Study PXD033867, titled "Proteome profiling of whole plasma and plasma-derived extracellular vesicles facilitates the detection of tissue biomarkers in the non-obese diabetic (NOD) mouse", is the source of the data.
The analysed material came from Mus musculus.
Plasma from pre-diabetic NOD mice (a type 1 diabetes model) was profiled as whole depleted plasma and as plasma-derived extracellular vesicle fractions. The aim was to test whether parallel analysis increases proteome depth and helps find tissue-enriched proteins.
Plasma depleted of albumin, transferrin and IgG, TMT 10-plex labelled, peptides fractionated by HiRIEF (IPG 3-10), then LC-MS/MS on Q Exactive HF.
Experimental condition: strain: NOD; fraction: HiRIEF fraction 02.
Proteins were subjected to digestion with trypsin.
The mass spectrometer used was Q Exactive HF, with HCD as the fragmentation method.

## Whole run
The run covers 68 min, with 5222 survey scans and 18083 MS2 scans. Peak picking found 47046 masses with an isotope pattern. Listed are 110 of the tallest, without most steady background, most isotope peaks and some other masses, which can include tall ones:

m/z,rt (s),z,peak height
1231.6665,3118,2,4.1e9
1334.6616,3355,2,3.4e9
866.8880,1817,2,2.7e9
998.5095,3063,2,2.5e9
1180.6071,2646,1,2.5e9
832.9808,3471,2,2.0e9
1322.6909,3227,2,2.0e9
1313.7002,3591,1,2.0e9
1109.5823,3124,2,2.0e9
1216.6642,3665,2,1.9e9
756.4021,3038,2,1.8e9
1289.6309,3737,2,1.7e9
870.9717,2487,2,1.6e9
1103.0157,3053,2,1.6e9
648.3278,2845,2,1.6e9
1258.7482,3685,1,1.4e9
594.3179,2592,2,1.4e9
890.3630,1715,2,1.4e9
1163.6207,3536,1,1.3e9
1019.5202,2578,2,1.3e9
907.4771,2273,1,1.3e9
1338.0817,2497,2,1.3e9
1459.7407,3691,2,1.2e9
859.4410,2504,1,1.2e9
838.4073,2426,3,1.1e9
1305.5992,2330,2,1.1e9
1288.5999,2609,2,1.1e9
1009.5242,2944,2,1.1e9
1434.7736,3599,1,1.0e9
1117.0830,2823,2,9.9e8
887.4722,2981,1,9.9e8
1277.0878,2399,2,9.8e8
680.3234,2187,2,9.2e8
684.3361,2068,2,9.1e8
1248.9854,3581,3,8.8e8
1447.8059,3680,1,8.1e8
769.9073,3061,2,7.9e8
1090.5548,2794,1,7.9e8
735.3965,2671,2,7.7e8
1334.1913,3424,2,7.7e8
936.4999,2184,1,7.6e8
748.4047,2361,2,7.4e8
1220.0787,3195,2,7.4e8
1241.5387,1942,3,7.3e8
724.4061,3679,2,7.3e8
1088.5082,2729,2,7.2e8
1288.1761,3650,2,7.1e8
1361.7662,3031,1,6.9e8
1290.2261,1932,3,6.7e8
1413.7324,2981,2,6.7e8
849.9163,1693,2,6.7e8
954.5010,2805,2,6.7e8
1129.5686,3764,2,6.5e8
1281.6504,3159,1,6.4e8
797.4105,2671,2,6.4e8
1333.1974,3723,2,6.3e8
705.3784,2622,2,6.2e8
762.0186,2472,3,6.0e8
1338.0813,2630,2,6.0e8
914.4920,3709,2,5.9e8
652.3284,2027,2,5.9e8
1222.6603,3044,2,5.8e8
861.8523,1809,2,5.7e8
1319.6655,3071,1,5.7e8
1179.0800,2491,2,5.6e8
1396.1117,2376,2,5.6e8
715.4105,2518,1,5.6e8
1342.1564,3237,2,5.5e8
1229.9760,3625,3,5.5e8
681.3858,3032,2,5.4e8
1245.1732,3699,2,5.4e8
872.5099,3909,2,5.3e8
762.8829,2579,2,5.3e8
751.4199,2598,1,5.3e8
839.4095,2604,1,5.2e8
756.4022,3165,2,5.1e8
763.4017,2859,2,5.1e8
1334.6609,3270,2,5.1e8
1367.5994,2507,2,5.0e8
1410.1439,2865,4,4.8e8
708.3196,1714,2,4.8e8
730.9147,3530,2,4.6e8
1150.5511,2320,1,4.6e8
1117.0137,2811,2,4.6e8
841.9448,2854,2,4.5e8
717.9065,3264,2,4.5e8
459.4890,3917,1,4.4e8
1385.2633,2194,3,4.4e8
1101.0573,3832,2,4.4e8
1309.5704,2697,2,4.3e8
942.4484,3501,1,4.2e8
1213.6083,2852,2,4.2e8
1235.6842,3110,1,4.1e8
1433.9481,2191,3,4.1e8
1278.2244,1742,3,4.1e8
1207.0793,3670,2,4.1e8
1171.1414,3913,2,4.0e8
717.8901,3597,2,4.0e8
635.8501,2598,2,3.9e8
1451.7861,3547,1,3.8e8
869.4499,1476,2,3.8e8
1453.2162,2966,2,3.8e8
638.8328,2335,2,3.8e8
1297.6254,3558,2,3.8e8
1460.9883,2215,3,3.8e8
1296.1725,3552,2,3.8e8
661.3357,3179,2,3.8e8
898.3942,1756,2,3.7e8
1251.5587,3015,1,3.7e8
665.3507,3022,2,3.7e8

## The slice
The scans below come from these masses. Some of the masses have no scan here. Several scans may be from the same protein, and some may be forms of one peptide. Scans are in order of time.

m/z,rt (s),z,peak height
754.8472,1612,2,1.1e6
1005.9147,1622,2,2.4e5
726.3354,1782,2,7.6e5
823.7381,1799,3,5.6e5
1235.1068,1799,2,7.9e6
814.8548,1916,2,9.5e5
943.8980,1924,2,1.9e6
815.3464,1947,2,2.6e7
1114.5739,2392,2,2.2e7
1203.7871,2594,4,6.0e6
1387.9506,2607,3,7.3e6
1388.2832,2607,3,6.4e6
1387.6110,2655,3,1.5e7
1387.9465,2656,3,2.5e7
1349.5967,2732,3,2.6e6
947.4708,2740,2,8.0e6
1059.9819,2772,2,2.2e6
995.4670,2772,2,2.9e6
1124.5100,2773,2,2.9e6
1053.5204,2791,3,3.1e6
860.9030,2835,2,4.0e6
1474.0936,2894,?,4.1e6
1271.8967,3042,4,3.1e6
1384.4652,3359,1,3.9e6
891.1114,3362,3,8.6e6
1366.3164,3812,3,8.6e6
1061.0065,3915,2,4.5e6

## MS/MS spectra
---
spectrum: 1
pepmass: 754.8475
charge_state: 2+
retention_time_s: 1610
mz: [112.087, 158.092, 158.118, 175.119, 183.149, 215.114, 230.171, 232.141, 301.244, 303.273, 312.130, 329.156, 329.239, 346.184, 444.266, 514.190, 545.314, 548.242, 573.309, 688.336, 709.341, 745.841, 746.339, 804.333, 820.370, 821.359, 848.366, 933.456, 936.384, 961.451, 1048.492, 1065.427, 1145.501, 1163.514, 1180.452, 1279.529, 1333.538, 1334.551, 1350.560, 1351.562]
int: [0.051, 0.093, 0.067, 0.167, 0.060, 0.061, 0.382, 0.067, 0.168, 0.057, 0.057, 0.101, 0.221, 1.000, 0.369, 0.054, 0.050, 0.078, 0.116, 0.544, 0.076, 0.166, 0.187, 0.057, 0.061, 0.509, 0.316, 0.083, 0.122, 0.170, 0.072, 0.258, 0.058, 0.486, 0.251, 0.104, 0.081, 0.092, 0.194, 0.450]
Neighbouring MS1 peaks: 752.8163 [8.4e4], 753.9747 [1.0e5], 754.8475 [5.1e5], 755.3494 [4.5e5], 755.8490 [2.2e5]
Likeliest peptide: [TMT6plex]-VDEDC[Carbamidomethyl]ISDNGR
Match confidence: 99%
Other possibilities: none in contention
Protein: Uromodulin (Umod, Q91X17)
Assigned peaks: 112.087: R-NH3 immonium; 158.092: y1-NH3; 175.119: y1; 215.114: y2-NH3; 230.171: tag ion; 232.141: y2; 301.244: a1; 329.156: y3-NH3; 329.239: b1; 346.184: y3; 444.266: b2; 545.314: a3; 548.242: y5; 573.309: b3; 688.336: b4; 745.841: precursor-H2O++; 746.339: precursor-NH3++; 804.333: y7-NH3; 820.370: a5; 821.359: y7; 848.366: b5; 933.456: a6; 936.384: y8; 961.451: b6; 1048.492: b7; 1065.427: y9; 1145.501: b8-H2O; 1163.514: b8; 1180.452: y10

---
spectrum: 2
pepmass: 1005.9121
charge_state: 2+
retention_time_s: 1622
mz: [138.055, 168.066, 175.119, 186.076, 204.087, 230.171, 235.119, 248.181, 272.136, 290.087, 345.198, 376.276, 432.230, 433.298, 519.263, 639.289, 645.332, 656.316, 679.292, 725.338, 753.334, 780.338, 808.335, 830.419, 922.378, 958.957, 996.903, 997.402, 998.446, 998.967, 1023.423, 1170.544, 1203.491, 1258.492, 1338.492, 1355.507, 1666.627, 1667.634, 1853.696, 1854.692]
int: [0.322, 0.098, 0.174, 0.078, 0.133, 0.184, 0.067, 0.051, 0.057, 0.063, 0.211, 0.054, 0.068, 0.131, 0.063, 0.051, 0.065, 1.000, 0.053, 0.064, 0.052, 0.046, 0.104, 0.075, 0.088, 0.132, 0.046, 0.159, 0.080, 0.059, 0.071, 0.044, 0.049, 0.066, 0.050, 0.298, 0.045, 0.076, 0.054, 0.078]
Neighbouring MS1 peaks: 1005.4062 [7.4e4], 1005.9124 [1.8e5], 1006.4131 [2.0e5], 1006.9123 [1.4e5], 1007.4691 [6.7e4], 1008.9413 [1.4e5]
Likeliest peptide: [TMT6plex]-DSSC[Carbamidomethyl]ENTC[Carbamidomethyl]GN[Deamidated]GFYNR
Match confidence: 99%
Other possibilities: none in contention
Protein: Extracellular matrix organizing protein FRAS1 (Fras1, Q80T14)
Assigned peaks: 175.119: y1; 230.171: tag ion; 272.136: y2-NH3; 345.198: b1; 432.230: b2; 519.263: b3; 639.289: y5-NH3; 656.316: y5; 679.292: b4; 780.338: a5; 808.335: b5; 922.378: b6; 996.903: precursor-H2O++; 997.402: precursor-NH3++; 1023.423: b7; 1203.491: y10; 1338.492: b10-NH3; 1355.507: b10; 1666.627: y14; 1667.634: y14 M+1

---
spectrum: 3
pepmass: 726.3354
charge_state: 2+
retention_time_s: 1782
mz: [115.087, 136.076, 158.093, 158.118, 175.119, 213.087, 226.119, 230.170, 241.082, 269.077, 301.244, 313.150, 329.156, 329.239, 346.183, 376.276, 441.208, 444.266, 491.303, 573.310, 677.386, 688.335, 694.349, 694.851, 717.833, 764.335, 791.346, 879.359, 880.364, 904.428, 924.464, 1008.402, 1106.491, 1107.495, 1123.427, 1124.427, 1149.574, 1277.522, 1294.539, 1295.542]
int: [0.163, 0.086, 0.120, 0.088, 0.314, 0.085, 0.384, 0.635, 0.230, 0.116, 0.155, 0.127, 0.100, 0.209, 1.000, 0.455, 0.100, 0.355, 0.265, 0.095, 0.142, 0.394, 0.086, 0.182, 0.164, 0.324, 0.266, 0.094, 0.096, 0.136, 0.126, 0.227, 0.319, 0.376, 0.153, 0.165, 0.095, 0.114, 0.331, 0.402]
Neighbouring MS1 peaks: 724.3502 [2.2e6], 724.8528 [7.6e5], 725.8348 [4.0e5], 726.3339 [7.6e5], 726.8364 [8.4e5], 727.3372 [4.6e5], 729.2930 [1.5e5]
Relative to scan 1, this peptide measures about 57.02 Da lighter. The peaks in common include that scan's b1, b2, b3, b4, y1 and y3. Moved by the same mass: scan 1's b5 to 791.346, b6 to 904.428, b8 to 1106.491, y7 to 764.335, y8 to 879.359.
Likeliest peptide: [TMT6plex]-VDEDCISDNGR
Match confidence: 99%
Other possibilities: none in contention
Protein: Uromodulin (Umod, Q91X17)
Assigned peaks: 158.093: y1-NH3; 175.119: y1; 230.170: tag ion; 301.244: a1; 329.156: y3-NH3; 329.239: b1; 346.183: y3; 444.266: b2; 573.310: b3; 688.335: b4; 764.335: y7; 791.346: b5; 879.359: y8; 880.364: y8 M+1; 904.428: b6; 1008.402: y9; 1106.491: b8; 1107.495: b8 M+1; 1123.427: y10; 1124.427: y10 M+1

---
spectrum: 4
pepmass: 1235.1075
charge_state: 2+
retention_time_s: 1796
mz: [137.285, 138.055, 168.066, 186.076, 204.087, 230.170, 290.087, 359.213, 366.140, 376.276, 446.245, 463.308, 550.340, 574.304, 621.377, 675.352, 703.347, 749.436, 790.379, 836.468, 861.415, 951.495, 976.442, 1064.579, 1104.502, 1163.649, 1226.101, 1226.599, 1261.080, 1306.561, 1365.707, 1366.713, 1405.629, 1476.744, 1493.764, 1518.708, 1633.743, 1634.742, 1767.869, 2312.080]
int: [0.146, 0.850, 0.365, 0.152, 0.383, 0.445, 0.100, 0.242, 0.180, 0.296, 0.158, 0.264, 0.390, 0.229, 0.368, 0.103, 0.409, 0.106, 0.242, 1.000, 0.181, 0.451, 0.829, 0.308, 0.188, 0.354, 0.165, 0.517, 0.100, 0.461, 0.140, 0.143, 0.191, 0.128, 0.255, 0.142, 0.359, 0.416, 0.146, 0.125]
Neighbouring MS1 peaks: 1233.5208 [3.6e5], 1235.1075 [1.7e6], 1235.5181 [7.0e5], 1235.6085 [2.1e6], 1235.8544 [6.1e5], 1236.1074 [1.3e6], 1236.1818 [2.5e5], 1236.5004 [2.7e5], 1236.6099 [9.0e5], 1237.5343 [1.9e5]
Likeliest peptide: [TMT6plex]-ESQESADQSDVIDSQASSK[TMT6plex]
Match confidence: 99%
Other possibilities: none in contention
Protein: Osteopontin (Spp1, P10923)
Assigned peaks: 230.170: tag ion; 359.213: b1; 376.276: y1; 446.245: b2; 463.308: y2; 550.340: y3; 574.304: b3; 621.377: y4; 675.352: a4; 703.347: b4; 749.436: y5; 790.379: b5; 836.468: y6; 861.415: b6; 951.495: y7; 976.442: b7; 1064.579: y8; 1104.502: b8; 1163.649: y9; 1226.101: precursor-H2O++; 1226.599: precursor-NH3++; 1306.561: b10; 1365.707: y11; 1366.713: y11 M+1; 1405.629: b11; 1476.744: y12-NH3; 1493.764: y12; 1518.708: b12; 1633.743: b13; 1634.742: b13 M+1

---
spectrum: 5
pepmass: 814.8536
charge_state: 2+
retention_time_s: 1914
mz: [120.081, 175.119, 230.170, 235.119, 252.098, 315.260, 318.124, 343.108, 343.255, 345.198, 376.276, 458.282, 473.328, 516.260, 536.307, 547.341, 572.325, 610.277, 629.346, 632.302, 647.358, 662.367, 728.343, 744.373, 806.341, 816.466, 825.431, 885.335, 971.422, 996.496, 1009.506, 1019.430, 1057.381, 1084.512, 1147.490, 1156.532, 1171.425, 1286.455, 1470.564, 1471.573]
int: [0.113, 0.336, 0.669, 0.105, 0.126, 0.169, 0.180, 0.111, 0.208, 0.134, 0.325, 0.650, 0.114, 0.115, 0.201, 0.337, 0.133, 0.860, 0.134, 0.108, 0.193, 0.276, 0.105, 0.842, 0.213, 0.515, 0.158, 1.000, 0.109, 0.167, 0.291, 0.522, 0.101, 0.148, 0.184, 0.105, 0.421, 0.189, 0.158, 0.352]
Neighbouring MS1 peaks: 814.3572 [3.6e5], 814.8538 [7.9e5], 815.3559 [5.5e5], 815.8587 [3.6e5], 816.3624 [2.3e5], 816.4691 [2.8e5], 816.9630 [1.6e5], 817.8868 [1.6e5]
Likeliest peptide: [TMT6plex]-LDNGDC[Carbamidomethyl]DQFC[Carbamidomethyl]R
Match confidence: 99%
Other possibilities: none in contention
Protein: Coagulation factor X (F10, O88947)
Assigned peaks: 120.081: F immonium; 175.119: y1; 230.170: tag ion; 315.260: a1; 318.124: y2-NH3; 343.255: b1; 458.282: b2; 572.325: b3; 610.277: y4; 629.346: b4; 744.373: b5; 806.341: precursor-NH3++; 885.335: y6; 1019.430: b7; 1057.381: y8; 1147.490: b8; 1171.425: y9; 1286.455: y10

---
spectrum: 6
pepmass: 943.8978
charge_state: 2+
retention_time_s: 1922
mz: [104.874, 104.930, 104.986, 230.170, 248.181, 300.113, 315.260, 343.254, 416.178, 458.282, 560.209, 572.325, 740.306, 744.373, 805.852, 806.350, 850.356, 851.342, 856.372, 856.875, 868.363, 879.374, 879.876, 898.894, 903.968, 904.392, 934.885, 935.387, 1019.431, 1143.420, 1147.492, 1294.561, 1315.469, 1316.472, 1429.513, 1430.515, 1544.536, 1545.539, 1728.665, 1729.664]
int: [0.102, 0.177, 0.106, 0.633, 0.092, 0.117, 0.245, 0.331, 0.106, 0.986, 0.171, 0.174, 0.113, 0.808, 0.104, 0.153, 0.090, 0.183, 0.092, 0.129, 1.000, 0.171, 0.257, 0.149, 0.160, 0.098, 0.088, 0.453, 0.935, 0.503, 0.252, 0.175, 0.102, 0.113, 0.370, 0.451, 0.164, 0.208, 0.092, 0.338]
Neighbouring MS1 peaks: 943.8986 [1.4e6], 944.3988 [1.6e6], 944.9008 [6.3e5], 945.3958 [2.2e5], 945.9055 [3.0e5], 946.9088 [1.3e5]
Against scan 5, this peptide measures about 258.09 Da heavier. The peaks in common include that scan's b1, b2, b3, b5, b7 and b8. Shifted by that mass: that scan's y4 to 868.363 (y6 here), y6 to 1143.420 (y8 here), y8 to 1315.469 (y10 here), y9 to 1429.513 (y11 here), y10 to 1544.536 (y12 here).
Likeliest peptide: [TMT6plex]-LDNGDC[Carbamidomethyl]DQFC[Carbamidomethyl]REE
Match confidence: 99%
Other possibilities: none in contention
Protein: Coagulation factor X (F10, O88947)
Assigned peaks: 230.170: tag ion; 315.260: a1; 343.254: b1; 416.178: y3-NH3; 458.282: b2; 572.325: b3; 740.306: y5; 744.373: b5; 805.852: b11++; 806.350: b11++ M+1; 850.356: y6-H2O; 851.342: y6-NH3; 868.363: y6; 934.885: precursor-H2O++; 935.387: precursor-NH3++; 1019.431: b7; 1143.420: y8; 1147.492: b8; 1294.561: b9; 1315.469: y10; 1316.472: y10 M+1; 1429.513: y11; 1430.515: y11 M+1; 1544.536: y12; 1545.539: y12 M+1

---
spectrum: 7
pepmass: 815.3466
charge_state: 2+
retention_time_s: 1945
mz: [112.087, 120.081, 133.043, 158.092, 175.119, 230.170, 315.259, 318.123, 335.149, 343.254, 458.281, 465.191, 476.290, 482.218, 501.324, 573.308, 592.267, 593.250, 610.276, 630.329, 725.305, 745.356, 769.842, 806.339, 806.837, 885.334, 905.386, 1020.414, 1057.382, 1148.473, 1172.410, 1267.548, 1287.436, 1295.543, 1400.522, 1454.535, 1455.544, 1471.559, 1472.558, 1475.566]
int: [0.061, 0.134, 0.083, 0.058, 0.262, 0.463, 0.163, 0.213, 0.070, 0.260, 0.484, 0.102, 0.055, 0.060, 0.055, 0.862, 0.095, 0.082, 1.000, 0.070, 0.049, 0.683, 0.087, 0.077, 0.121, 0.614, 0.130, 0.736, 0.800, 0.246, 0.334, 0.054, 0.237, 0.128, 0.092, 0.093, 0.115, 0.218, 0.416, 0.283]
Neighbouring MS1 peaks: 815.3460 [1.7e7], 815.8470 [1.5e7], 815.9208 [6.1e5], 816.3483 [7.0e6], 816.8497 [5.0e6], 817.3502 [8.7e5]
Relative to scan 5, this peptide measures about 0.99 Da heavier. Shared peaks include scan 5's b1, b2, y1, y4, y6 and y8. Shifted by that mass: that scan's b3 to 573.308, b4 to 630.329, b5 to 745.356, b7 to 1020.414, b8 to 1148.473.
Likeliest peptide: [TMT6plex]-LDN[Deamidated]GDC[Carbamidomethyl]DQFC[Carbamidomethyl]R
Match confidence: 99%
Other possibilities: none in contention
Protein: Coagulation factor X (F10, O88947)
Assigned peaks: 112.087: R-NH3 immonium; 120.081: F immonium; 133.043: C(cam) immonium; 158.092: y1-NH3; 175.119: y1; 230.170: tag ion; 315.259: a1; 318.123: y2-NH3; 335.149: y2; 343.254: b1; 458.281: b2; 465.191: y3-NH3; 482.218: y3; 573.308: b3; 592.267: y4-H2O; 593.250: y4-NH3; 610.276: y4; 630.329: b4; 725.305: y5; 745.356: b5; 806.339: precursor-H2O++; 806.837: precursor-NH3++; 885.334: y6; 905.386: b6; 1020.414: b7; 1057.382: y8; 1148.473: b8; 1172.410: y9; 1267.548: a9; 1287.436: y10; 1295.543: b9

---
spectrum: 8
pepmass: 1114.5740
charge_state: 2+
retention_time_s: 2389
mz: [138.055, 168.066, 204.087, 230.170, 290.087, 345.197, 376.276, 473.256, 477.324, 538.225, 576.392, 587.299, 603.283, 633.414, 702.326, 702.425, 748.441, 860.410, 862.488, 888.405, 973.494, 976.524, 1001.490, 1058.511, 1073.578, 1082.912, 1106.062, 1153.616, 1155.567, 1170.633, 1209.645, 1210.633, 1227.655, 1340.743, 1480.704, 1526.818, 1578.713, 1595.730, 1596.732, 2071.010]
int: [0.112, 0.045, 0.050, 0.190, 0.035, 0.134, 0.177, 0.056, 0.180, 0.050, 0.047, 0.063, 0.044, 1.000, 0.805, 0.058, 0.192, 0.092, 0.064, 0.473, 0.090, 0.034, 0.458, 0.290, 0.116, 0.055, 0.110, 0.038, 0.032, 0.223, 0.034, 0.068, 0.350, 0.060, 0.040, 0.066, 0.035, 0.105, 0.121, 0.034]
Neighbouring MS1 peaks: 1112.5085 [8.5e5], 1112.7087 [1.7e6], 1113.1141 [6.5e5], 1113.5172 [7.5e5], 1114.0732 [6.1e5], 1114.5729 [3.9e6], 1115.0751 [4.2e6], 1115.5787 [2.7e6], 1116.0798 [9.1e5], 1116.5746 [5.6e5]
Likeliest peptide: [TMT6plex]-DQNDWIGPPNNN[Deamidated]GVTK[TMT6plex]
Match confidence: 99%
Other possibilities: none in contention
Protein: Alpha-amylase (Q8C5B4)
Assigned peaks: 230.170: tag ion; 345.197: b1; 376.276: y1; 473.256: b2; 477.324: y2; 538.225: internal-PPNNN[Deamidated]; 576.392: y3; 587.299: b3; 633.414: y4; 702.326: b4; 748.441: y5; 860.410: a5; 862.488: y6; 888.405: b5; 973.494: a6; 976.524: y7; 1001.490: b6; 1058.511: b7; 1073.578: y8; 1106.062: precursor-NH3++; 1153.616: y9-NH3; 1155.567: b8; 1170.633: y9; 1209.645: y10-H2O; 1210.633: y10-NH3; 1227.655: y10; 1340.743: y11; 1480.704: b11; 1526.818: y12; 1578.713: b12-NH3; 1595.730: b12; 1596.732: b12 M+1

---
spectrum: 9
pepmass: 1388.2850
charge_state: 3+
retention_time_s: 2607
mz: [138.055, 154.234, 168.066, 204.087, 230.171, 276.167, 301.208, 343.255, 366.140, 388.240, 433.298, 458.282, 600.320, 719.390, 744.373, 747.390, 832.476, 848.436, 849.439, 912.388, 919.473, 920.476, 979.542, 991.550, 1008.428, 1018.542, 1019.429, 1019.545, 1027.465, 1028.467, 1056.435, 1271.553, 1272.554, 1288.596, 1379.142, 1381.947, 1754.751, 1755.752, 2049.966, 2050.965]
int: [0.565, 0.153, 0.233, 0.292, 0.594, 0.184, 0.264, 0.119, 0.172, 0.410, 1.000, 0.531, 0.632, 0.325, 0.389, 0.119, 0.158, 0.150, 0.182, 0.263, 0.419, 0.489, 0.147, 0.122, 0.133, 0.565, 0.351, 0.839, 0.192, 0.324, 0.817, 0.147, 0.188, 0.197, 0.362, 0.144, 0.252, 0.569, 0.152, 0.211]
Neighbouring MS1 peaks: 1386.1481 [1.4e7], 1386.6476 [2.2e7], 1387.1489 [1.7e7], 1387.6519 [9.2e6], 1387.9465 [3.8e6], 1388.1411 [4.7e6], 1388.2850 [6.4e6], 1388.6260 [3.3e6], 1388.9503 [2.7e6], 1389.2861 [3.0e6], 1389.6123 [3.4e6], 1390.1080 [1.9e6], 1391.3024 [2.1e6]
Likeliest peptide: [TMT6plex]-LDNGDC[Carbamidomethyl]DQFC[Carbamidomethyl]REEQN[Deamidated]SVVC[Carbamidomethyl]SC[Carbamidomethyl]ASGYFLGNDGK[TMT6plex] picked at isotope +2
Match confidence: 60%
Other possibilities: [TMT6plex]-LDNGDC[Carbamidomethyl]DQFC[Carbamidomethyl]REEQNSVVC[Carbamidomethyl]SC[Carbamidomethyl]ASGYFLGNDGK[TMT6plex] picked at isotope +3 (prob. 15%); [TMT6plex]-LDNGDC[Carbamidomethyl]DQFC[Carbamidomethyl]REEQ[Deamidated]NSVVC[Carbamidomethyl]SC[Carbamidomethyl]ASGYFLGNDGK[TMT6plex] picked at isotope +2 (prob. 5%)
Either deamidation, or the instrument picked a heavier isotope.
Protein: Coagulation factor X (F10, O88947)
Assigned peaks for the first candidate: 230.171: tag ion; 343.255: b1; 433.298: y2; 458.282: b2; 600.320: y9++; 719.390: y5; 744.373: b5; 832.476: y6; 979.542: y7; 1019.429: b7; 1056.435: b15++; 2049.966: y17; 2050.965: y17 M+1

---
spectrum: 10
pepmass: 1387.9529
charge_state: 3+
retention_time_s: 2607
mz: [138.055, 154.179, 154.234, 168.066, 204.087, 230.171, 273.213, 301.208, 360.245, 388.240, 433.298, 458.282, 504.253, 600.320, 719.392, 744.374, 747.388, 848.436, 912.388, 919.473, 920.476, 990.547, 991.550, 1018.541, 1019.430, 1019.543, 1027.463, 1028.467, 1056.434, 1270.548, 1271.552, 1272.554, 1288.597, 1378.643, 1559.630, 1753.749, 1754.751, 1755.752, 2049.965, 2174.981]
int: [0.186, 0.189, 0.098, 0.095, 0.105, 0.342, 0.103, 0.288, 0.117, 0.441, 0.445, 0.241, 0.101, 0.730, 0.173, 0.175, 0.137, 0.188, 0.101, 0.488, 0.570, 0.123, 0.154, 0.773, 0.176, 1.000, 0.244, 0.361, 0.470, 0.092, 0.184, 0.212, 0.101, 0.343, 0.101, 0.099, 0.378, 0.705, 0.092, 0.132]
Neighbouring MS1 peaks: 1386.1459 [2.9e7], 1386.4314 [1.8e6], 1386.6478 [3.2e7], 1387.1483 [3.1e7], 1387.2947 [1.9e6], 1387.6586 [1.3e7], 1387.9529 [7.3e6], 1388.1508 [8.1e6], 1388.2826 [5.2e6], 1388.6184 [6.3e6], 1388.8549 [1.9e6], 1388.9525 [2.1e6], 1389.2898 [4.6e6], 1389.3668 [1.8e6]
Likeliest peptide: [TMT6plex]-LDNGDC[Carbamidomethyl]DQFC[Carbamidomethyl]REEQN[Deamidated]SVVC[Carbamidomethyl]SC[Carbamidomethyl]ASGYFLGNDGK[TMT6plex] picked at isotope +1
Match confidence: 30%
Other possibilities: [TMT6plex]-LDNGDC[Carbamidomethyl]DQFC[Carbamidomethyl]REEQNSVVC[Carbamidomethyl]SC[Carbamidomethyl]ASGYFLGNDGK[TMT6plex] picked at isotope +2 (prob. 25%)
Either deamidation, or the instrument picked a heavier isotope.
Protein: Coagulation factor X (F10, O88947), if the peptide is right
Assigned peaks for the first candidate: 230.171: tag ion; 433.298: y2; 458.282: b2; 600.320: y9++; 719.392: y5; 744.374: b5; 1019.430: b7; 1056.434: b15++; 2049.965: y17

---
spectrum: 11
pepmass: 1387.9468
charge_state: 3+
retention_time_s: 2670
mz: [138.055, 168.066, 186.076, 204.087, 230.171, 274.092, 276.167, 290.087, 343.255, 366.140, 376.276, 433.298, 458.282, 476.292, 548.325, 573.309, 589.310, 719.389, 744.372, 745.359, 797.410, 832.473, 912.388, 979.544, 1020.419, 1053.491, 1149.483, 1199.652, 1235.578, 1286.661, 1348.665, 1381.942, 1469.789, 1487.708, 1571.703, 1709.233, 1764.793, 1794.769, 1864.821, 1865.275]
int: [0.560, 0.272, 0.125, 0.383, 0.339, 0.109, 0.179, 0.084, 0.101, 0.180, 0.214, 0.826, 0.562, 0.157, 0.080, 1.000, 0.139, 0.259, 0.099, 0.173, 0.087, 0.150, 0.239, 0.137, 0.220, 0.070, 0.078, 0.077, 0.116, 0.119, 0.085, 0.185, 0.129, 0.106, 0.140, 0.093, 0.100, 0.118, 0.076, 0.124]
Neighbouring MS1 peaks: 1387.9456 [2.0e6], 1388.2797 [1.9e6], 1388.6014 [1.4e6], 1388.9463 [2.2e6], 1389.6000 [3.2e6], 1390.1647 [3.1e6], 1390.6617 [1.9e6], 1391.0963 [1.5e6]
Likeliest peptide: [TMT6plex]-LDN[Deamidated]GDC[Carbamidomethyl]DQFC[Carbamidomethyl]REEQNSVVC[Carbamidomethyl]SC[Carbamidomethyl]ASGYFLGNDGK[TMT6plex] picked at isotope +1
Match confidence: 85%
Other possibilities: none in contention
Protein: Coagulation factor X (F10, O88947)
Assigned peaks: 230.171: tag ion; 343.255: b1; 376.276: y1; 433.298: y2; 458.282: b2; 548.325: y3; 573.309: b3; 719.389: y5; 745.359: b5; 832.473: y6; 979.544: y7; 1020.419: b7; 1149.483: b17++; 1286.661: y10; 1381.942: precursor-NH3+++; 1764.793: y14; 1794.769: y29++

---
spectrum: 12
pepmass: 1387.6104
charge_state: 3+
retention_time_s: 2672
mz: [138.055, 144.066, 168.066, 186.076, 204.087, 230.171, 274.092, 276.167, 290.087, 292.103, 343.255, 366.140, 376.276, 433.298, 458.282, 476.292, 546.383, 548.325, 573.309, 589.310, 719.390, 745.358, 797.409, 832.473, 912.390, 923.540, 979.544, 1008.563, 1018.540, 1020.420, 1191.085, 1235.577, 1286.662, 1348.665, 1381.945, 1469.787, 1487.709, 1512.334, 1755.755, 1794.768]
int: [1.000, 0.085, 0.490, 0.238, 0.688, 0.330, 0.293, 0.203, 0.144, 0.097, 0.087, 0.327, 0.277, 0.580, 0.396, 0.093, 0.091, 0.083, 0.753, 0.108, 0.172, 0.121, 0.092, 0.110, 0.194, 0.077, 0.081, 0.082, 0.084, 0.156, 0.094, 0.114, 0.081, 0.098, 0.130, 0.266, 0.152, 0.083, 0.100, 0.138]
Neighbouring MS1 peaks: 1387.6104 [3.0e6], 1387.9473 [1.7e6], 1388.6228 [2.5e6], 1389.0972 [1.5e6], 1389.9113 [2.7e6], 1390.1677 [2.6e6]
Relative to scan 7, this peptide measures about 2531.13 Da heavier. The peaks in common include scan 7's b1, b2, b3, b5 and b7.
Likeliest peptide: [TMT6plex]-LDN[Deamidated]GDC[Carbamidomethyl]DQFC[Carbamidomethyl]REEQNSVVC[Carbamidomethyl]SC[Carbamidomethyl]ASGYFLGNDGK[TMT6plex]
Match confidence: 90%
Other possibilities: none in contention
Protein: Coagulation factor X (F10, O88947)
Assigned peaks: 230.171: tag ion; 343.255: b1; 376.276: y1; 433.298: y2; 458.282: b2; 548.325: y3; 573.309: b3; 719.390: y5; 745.358: b5; 832.473: y6; 979.544: y7; 1020.420: b7; 1286.662: y10; 1381.945: precursor-NH3+++; 1794.768: y29++

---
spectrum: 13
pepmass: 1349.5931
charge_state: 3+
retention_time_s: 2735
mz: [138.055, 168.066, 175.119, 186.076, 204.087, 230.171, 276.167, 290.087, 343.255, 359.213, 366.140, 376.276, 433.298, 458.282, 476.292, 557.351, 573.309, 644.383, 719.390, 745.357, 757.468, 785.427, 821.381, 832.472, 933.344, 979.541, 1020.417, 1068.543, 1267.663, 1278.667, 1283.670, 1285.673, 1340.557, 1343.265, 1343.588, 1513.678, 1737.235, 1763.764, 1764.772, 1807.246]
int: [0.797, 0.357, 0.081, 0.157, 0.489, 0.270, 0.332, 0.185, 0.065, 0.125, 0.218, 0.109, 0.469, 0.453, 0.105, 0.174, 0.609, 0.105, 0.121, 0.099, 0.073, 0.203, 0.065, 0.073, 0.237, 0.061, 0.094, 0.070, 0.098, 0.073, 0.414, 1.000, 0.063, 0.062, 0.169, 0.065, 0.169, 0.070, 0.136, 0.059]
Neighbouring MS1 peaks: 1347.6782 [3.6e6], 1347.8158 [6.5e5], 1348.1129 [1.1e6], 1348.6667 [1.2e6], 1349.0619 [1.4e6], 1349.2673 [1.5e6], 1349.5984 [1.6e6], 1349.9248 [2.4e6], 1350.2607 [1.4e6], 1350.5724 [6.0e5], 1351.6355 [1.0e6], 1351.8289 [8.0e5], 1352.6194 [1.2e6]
Relative to scan 12, the neutral mass is about 114.05 Da lighter. The peaks in common include scan 12's y1, y2, y5, y6 and y7.
Likeliest peptide: [TMT6plex]-DNGDC[Carbamidomethyl]DQFC[Carbamidomethyl]REEQNSVVC[Carbamidomethyl]SC[Carbamidomethyl]ASGYFLGNDGK[TMT6plex]
Match confidence: 60%
Other possibilities: none in contention
Protein: Coagulation factor X (F10, O88947), if the peptide is right
Assigned peaks: 230.171: tag ion; 376.276: y1; 433.298: y2; 719.390: y5; 832.472: y6; 979.541: y7; 1343.588: precursor-H2O+++

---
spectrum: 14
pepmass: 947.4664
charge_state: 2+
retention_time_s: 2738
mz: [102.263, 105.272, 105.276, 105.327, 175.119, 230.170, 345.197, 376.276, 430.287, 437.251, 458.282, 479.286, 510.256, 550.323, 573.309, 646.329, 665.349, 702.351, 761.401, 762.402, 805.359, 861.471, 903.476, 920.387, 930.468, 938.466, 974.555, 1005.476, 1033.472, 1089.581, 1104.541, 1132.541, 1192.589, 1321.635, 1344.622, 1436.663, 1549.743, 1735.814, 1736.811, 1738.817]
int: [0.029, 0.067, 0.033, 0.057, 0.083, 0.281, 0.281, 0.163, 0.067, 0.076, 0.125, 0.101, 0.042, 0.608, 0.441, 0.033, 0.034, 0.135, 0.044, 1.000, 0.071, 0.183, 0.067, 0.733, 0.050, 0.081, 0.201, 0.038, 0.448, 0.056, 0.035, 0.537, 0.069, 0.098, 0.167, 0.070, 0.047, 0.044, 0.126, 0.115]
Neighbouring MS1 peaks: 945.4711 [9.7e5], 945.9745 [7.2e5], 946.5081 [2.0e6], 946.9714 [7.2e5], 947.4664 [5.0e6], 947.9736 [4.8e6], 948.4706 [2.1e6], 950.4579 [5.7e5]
Likeliest peptide: [TMT6plex]-DIDECDIVPDACK[TMT6plex]
Match confidence: 90%
Other possibilities: none in contention
Protein: EGF-containing fibulin-like extracellular matrix protein 1 (Efemp1, Q8BPB5)
Assigned peaks: 230.170: tag ion; 345.197: b1; 376.276: y1; 430.287: a2; 458.282: b2; 479.286: y2; 550.323: y3; 573.309: b3; 665.349: y4; 702.351: b4; 762.402: y5; 805.359: b5; 861.471: y6; 920.387: b6; 938.466: precursor-H2O++; 974.555: y7; 1005.476: a7; 1033.472: b7; 1089.581: y8; 1104.541: a8; 1132.541: b8; 1192.589: y9; 1321.635: y10; 1344.622: b10; 1436.663: y11; 1549.743: y12

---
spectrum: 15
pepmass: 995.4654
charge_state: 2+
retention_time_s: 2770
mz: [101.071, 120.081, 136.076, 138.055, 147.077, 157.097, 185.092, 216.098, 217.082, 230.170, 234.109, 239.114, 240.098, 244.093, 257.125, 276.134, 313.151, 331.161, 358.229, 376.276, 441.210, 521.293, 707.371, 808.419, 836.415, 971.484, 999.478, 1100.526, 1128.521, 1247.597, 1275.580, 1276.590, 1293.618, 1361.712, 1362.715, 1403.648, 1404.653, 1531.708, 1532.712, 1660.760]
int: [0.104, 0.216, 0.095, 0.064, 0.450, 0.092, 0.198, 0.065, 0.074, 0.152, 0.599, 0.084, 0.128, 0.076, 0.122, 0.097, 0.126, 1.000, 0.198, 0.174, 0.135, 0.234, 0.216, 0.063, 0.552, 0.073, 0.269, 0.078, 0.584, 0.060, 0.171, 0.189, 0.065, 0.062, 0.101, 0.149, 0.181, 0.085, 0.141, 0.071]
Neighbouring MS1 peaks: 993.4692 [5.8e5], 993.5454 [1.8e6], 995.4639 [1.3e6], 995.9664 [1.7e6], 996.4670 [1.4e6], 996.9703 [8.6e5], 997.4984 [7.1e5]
Likeliest peptide: [TMT6plex]-QYWEYEFQQQPSQ
Match confidence: 99%
Other possibilities: none in contention
Protein: Vitronectin (Vtn, P29788)
Assigned peaks: 101.071: Q immonium; 120.081: F immonium; 136.076: Y immonium; 147.077: y1; 157.097: internal-PS-CO; 185.092: internal-PS; 216.098: y2-H2O; 217.082: y2-NH3; 230.170: tag ion; 234.109: y2; 257.125: internal-QQ; 276.134: internal-FQ; 313.151: y3-H2O; 331.161: y3; 358.229: b1; 441.210: y4-H2O; 521.293: b2; 707.371: b3; 808.419: a4; 836.415: b4; 971.484: a5; 999.478: b5; 1100.526: a6; 1128.521: b6; 1247.597: a7; 1275.580: b7; 1276.590: b7 M+1; 1403.648: b8; 1404.653: b8 M+1; 1531.708: b9; 1532.712: b9 M+1

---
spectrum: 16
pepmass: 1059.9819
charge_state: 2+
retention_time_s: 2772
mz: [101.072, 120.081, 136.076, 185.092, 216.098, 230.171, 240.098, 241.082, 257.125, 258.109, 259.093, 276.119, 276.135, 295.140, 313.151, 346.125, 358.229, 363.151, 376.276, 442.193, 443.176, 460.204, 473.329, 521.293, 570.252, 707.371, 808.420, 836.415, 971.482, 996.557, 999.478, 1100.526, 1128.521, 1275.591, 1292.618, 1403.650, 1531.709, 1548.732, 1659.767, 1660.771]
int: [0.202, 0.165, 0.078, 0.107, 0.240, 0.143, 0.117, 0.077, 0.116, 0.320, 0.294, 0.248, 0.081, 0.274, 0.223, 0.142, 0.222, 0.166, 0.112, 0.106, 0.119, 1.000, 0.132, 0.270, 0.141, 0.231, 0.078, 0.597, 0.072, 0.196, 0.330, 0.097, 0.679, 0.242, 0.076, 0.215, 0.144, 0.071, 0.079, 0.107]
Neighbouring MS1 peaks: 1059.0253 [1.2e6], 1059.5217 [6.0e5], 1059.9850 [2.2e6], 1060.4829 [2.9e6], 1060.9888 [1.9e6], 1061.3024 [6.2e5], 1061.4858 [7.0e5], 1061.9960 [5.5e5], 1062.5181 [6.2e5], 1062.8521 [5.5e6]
Relative to scan 15, the neutral mass is about 129.03 Da heavier. Recurring here: that scan's b2, b3, b4, b5, b6, b7, b8 and b9. Moved by the same mass: scan 15's y2 to 363.151 (y3 here), y3 to 460.204 (y4 here).
Likeliest peptide: [TMT6plex]-QYWEYEFQQQPSQE
Match confidence: 99%
Other possibilities: none in contention
Protein: Vitronectin (Vtn, P29788)
Assigned peaks: 101.072: Q immonium; 120.081: F immonium; 136.076: Y immonium; 185.092: internal-PS; 216.098: internal-SQ; 230.171: tag ion; 257.125: internal-QQ; 258.109: y2-H2O; 259.093: y2-NH3; 276.119: y2; 276.135: internal-FQ; 295.140: internal-QPS-H2O; 313.151: internal-QPS; 346.125: y3-NH3; 358.229: b1; 363.151: y3; 442.193: y4-H2O; 443.176: y4-NH3; 460.204: y4; 521.293: b2; 570.252: y5-H2O; 707.371: b3; 808.420: a4; 836.415: b4; 971.482: a5; 999.478: b5; 1100.526: a6; 1128.521: b6; 1275.591: b7; 1403.650: b8; 1531.709: b9; 1659.767: b10; 1660.771: b10 M+1

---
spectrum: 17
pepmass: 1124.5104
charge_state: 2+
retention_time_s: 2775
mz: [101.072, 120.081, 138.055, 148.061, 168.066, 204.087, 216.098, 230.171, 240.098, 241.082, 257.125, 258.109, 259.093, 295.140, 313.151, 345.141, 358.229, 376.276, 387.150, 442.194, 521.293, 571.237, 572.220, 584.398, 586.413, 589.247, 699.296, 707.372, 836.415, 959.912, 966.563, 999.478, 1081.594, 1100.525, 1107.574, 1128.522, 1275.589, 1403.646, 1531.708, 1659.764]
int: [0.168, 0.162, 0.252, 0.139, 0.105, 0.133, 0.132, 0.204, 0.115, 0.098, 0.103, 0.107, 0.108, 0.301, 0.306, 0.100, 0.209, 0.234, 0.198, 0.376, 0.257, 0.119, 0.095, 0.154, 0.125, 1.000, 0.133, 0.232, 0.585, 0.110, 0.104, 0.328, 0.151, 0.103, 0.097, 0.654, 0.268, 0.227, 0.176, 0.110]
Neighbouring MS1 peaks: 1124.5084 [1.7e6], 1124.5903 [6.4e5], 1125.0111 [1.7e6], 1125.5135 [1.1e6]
Against scan 16, this peptide measures about 129.06 Da heavier. Shared peaks include scan 16's b3, b4, b5, b6, b7, b8, b9 and b10. Shifted by that mass: that scan's y4 to 589.247 (y5 here).
Likeliest peptide: [TMT6plex]-QYWEYEFQQQPSQEE
Match confidence: 99%
Other possibilities: none in contention
Protein: Vitronectin (Vtn, P29788)
Assigned peaks: 101.072: Q immonium; 120.081: F immonium; 148.061: y1; 216.098: internal-SQ; 230.171: tag ion; 240.098: internal-QE-H2O; 257.125: internal-QQ; 258.109: internal-QE; 259.093: y2-H2O; 295.140: internal-QPS-H2O; 313.151: internal-QPS; 345.141: internal-SQE; 358.229: b1; 387.150: y3-H2O; 442.194: internal-PSQE; 521.293: b2; 571.237: y5-H2O; 572.220: y5-NH3; 589.247: y5; 699.296: y6-H2O; 707.372: b3; 836.415: b4; 999.478: b5; 1100.525: a6; 1128.522: b6; 1275.589: b7; 1403.646: b8; 1531.708: b9; 1659.764: b10

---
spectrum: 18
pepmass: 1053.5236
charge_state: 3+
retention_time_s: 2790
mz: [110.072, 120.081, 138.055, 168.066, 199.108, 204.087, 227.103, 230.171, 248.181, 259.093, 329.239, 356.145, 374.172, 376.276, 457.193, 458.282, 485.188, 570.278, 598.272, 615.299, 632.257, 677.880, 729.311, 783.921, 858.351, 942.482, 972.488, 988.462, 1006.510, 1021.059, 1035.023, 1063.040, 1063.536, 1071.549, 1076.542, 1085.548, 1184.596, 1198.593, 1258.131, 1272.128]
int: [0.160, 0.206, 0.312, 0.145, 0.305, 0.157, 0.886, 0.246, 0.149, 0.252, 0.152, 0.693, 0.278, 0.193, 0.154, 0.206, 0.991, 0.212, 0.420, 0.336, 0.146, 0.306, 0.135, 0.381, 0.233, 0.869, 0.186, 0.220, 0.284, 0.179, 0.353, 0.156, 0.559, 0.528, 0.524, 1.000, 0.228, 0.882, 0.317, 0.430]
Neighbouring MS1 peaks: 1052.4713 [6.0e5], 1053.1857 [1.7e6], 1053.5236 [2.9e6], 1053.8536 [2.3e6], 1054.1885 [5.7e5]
Likeliest peptide: [TMT6plex]-VEQQEEILRPDTTDQGTPEFPEEEL
Match confidence: 85%
Other possibilities: none in contention
Protein: Vitronectin (Vtn, P29788)
Assigned peaks: 120.081: F immonium; 199.108: internal-TP; 227.103: internal-PE; 230.171: tag ion; 259.093: internal-EE; 329.239: b1; 356.145: internal-PEE; 374.172: internal-PEF; 458.282: b2; 485.188: internal-PEEE; 598.272: y5-H2O; 677.880: b9++; 729.311: internal-PEFPEE; 783.921: b11++; 942.482: b14++; 972.488: b6; 1006.510: b15++; 1035.023: b16++; 1076.542: b17-H2O++; 1198.593: b19++; 1272.128: b20++

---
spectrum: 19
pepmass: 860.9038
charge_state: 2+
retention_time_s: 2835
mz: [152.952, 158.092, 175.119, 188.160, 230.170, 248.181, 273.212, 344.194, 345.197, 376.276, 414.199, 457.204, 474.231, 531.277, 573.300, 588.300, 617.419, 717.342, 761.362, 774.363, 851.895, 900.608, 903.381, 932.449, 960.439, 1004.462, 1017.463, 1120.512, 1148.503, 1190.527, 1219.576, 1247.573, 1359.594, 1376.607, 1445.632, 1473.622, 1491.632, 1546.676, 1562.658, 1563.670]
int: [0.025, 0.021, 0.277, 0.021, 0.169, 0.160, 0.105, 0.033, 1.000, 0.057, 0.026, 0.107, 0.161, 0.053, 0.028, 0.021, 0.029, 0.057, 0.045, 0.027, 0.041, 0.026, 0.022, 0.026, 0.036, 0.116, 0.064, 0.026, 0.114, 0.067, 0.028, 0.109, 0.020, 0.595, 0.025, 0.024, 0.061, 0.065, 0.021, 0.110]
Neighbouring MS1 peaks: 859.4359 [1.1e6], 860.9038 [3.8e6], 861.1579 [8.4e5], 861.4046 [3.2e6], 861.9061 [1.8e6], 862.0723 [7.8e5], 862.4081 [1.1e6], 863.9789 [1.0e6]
Likeliest peptide: [TMT6plex]-N[Deamidated]WGEGWGMVPSDR
Match confidence: 99%
Other possibilities: none in contention
Protein: Alpha-amylase (Q8C5B4)
Assigned peaks: 158.092: y1-NH3; 175.119: y1; 230.170: tag ion; 345.197: b1; 457.204: y4-NH3; 474.231: y4; 531.277: b2; 573.300: y5; 588.300: b3; 717.342: b4; 761.362: y7; 774.363: b5; 851.895: precursor-H2O++; 932.449: a6; 960.439: b6; 1004.462: y9; 1017.463: b7; 1120.512: a8; 1148.503: b8; 1190.527: y11; 1219.576: a9; 1247.573: b9; 1376.607: y12; 1546.676: b12

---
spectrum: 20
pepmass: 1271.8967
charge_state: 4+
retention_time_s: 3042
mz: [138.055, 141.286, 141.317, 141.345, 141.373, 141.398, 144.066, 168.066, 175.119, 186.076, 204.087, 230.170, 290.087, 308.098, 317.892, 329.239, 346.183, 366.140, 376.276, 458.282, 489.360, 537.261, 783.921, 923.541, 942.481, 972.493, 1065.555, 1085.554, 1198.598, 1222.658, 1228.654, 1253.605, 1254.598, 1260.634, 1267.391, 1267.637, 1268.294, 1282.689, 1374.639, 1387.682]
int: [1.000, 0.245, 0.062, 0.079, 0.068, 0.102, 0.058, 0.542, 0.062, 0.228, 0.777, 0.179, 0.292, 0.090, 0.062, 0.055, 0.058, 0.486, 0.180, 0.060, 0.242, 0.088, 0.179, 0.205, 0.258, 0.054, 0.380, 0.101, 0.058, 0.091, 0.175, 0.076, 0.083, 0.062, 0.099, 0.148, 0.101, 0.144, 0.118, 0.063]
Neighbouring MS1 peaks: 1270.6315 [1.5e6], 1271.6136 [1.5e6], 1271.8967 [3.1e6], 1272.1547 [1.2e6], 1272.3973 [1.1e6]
Likeliest peptide: [TMT6plex]-VEQQEEILRPDTTDQGTPEFPEEELC[Carbamidomethyl]SGK[TMT6plex]PFDAFTDLK[TMT6plex] picked at isotope +1
Match confidence: 90%
Other possibilities: none in contention
Protein: Vitronectin (Vtn, P29788)
Assigned peaks: 230.170: tag ion; 329.239: b1; 376.276: y1; 458.282: b2; 489.360: y2; 783.921: b11++; 923.541: y6; 942.481: b14++; 972.493: b6; 1198.598: b19++; 1267.391: precursor-NH3++++; 1267.637: precursor-NH3++++ M+1; 1282.689: y9; 1387.682: b32+++

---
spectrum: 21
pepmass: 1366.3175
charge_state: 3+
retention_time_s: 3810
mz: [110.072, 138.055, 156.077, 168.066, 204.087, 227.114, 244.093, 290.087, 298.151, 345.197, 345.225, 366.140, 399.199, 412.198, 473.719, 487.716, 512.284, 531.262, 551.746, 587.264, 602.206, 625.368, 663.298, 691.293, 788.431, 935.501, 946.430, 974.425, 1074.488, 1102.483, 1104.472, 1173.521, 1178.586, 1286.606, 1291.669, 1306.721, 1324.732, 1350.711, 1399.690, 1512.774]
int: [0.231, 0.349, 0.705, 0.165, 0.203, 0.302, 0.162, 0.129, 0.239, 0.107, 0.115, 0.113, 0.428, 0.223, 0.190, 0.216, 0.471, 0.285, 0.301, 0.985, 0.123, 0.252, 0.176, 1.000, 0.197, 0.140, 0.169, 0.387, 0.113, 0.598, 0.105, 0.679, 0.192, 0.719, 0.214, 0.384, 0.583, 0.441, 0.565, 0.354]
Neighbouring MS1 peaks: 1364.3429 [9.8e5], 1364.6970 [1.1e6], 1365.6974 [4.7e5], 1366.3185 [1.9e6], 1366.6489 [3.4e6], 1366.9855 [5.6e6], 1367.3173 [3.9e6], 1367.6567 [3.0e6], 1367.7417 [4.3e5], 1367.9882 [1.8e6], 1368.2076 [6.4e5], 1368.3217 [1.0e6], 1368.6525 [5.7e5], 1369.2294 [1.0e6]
Likeliest peptide: [TMT6plex]-DGEC[Carbamidomethyl]PWQALLINEDNEGFC[Carbamidomethyl]GGTILNEFYILTAAH
Match confidence: 99%
Other possibilities: none in contention
Protein: Coagulation factor X (F10, O88947)
Assigned peaks: 110.072: H immonium; 156.077: y1; 227.114: y2; 244.093: internal-NE; 298.151: y3; 345.197: b1; 399.199: y4; 412.198: internal-PWQ; 512.284: y5; 531.262: b3; 625.368: y6; 663.298: a4; 691.293: b4; 788.431: y7; 935.501: y8; 946.430: a6; 974.425: b6; 1074.488: a7; 1102.483: b7; 1173.521: b8; 1178.586: y10; 1286.606: b9; 1291.669: y11; 1399.690: b10; 1512.774: b11

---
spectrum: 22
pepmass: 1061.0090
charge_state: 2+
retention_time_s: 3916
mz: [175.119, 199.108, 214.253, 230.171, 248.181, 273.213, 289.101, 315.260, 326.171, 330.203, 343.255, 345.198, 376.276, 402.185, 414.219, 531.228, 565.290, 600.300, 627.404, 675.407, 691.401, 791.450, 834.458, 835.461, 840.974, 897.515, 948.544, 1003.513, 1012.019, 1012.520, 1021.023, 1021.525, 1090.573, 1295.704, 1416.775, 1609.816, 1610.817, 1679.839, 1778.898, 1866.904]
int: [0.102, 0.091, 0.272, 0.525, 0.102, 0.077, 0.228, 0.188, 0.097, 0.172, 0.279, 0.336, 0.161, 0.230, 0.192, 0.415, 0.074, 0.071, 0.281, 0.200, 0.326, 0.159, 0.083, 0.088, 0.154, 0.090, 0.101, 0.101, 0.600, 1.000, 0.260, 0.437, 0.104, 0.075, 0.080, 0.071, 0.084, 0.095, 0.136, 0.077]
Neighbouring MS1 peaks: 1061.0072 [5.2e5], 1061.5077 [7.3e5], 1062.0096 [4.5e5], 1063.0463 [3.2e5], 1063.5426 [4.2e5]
Likeliest peptide: [TMT6plex]-DS[Phospho]WENIFELLFWGR
Match confidence: 90%
Other possibilities: none in contention
Protein: Vitronectin (Vtn, P29788)
Assigned peaks: 175.119: y1; 230.171: tag ion; 345.198: b1; 414.219: b2-H3PO4; 565.290: y4; 600.300: b3-H3PO4; 791.450: y6; 1012.019: precursor-H3PO4++; 1012.520: precursor-H3PO4++ M+1; 1609.816: y12; 1610.817: y12 M+1

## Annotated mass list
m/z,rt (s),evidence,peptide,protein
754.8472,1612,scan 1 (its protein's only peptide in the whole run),[TMT6plex]-VDEDC[Carbamidomethyl]ISDNGR,Umod (rests on one peptide)
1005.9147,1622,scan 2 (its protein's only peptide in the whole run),[TMT6plex]-DSSC[Carbamidomethyl]ENTC[Carbamidomethyl]GN[Deamidated]GFYNR,Fras1 (rests on one peptide)
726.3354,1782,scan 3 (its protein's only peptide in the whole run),[TMT6plex]-VDEDCISDNGR,Umod (rests on one peptide)
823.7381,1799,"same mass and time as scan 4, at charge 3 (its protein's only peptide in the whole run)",[TMT6plex]-ESQESADQSDVIDSQASSK[TMT6plex],Spp1 (rests on one peptide)
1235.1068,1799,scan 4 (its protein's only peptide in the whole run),[TMT6plex]-ESQESADQSDVIDSQASSK[TMT6plex],Spp1 (rests on one peptide)
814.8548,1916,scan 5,[TMT6plex]-LDNGDC[Carbamidomethyl]DQFC[Carbamidomethyl]R,F10
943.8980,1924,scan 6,[TMT6plex]-LDNGDC[Carbamidomethyl]DQFC[Carbamidomethyl]REE,F10
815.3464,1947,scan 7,[TMT6plex]-LDN[Deamidated]GDC[Carbamidomethyl]DQFC[Carbamidomethyl]R,F10
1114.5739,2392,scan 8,[TMT6plex]-DQNDWIGPPNNN[Deamidated]GVTK[TMT6plex],Alpha-amylase (Q8C5B4)
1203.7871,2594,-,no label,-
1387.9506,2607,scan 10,[TMT6plex]-LDNGDC[Carbamidomethyl]DQFC[Carbamidomethyl]REEQN[Deamidated]SVVC[Carbamidomethyl]SC[Carbamidomethyl]ASGYFLGNDGK[TMT6plex] picked at isotope +1 (only a guess),"F10, if the peptide is right"
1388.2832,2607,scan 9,[TMT6plex]-LDNGDC[Carbamidomethyl]DQFC[Carbamidomethyl]REEQN[Deamidated]SVVC[Carbamidomethyl]SC[Carbamidomethyl]ASGYFLGNDGK[TMT6plex] picked at isotope +2 (uncertain),F10
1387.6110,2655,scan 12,[TMT6plex]-LDN[Deamidated]GDC[Carbamidomethyl]DQFC[Carbamidomethyl]REEQNSVVC[Carbamidomethyl]SC[Carbamidomethyl]ASGYFLGNDGK[TMT6plex],F10
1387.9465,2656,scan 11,[TMT6plex]-LDN[Deamidated]GDC[Carbamidomethyl]DQFC[Carbamidomethyl]REEQNSVVC[Carbamidomethyl]SC[Carbamidomethyl]ASGYFLGNDGK[TMT6plex] picked at isotope +1,F10
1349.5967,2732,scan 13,[TMT6plex]-DNGDC[Carbamidomethyl]DQFC[Carbamidomethyl]REEQNSVVC[Carbamidomethyl]SC[Carbamidomethyl]ASGYFLGNDGK[TMT6plex] (uncertain),"F10, if the peptide is right"
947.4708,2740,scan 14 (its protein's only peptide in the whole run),[TMT6plex]-DIDECDIVPDACK[TMT6plex],Efemp1 (rests on one peptide)
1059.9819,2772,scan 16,[TMT6plex]-QYWEYEFQQQPSQE,Vtn
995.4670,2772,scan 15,[TMT6plex]-QYWEYEFQQQPSQ,Vtn
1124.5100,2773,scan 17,[TMT6plex]-QYWEYEFQQQPSQEE,Vtn
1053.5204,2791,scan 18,[TMT6plex]-VEQQEEILRPDTTDQGTPEFPEEEL,Vtn
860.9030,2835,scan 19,[TMT6plex]-N[Deamidated]WGEGWGMVPSDR,Alpha-amylase (Q8C5B4)
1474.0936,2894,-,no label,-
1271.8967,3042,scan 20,[TMT6plex]-VEQQEEILRPDTTDQGTPEFPEEELC[Carbamidomethyl]SGK[TMT6plex]PFDAFTDLK[TMT6plex] picked at isotope +1,Vtn
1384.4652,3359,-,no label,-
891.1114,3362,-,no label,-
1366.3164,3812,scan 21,[TMT6plex]-DGEC[Carbamidomethyl]PWQALLINEDNEGFC[Carbamidomethyl]GGTILNEFYILTAAH,F10
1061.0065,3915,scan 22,[TMT6plex]-DS[Phospho]WENIFELLFWGR,Vtn

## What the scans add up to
- Scans 5, 6, 7, 9, 11, 12 and 21: 4 peptides of Coagulation factor X (F10, O88947). These scans cover residues 131-162 and 240-273 of its 481 residues. Scans 10 and 13 may belong here too.
- Scans 8 and 19: 2 peptides of Alpha-amylase (Q8C5B4). These scans cover residues 291-303 and 365-380 of its 508 residues.
- Scans 15, 16, 17, 18, 20 and 22: 6 peptides of Vitronectin (Vtn, P29788). These scans cover residues 130-167, 277-291 and 310-323 of its 478 residues.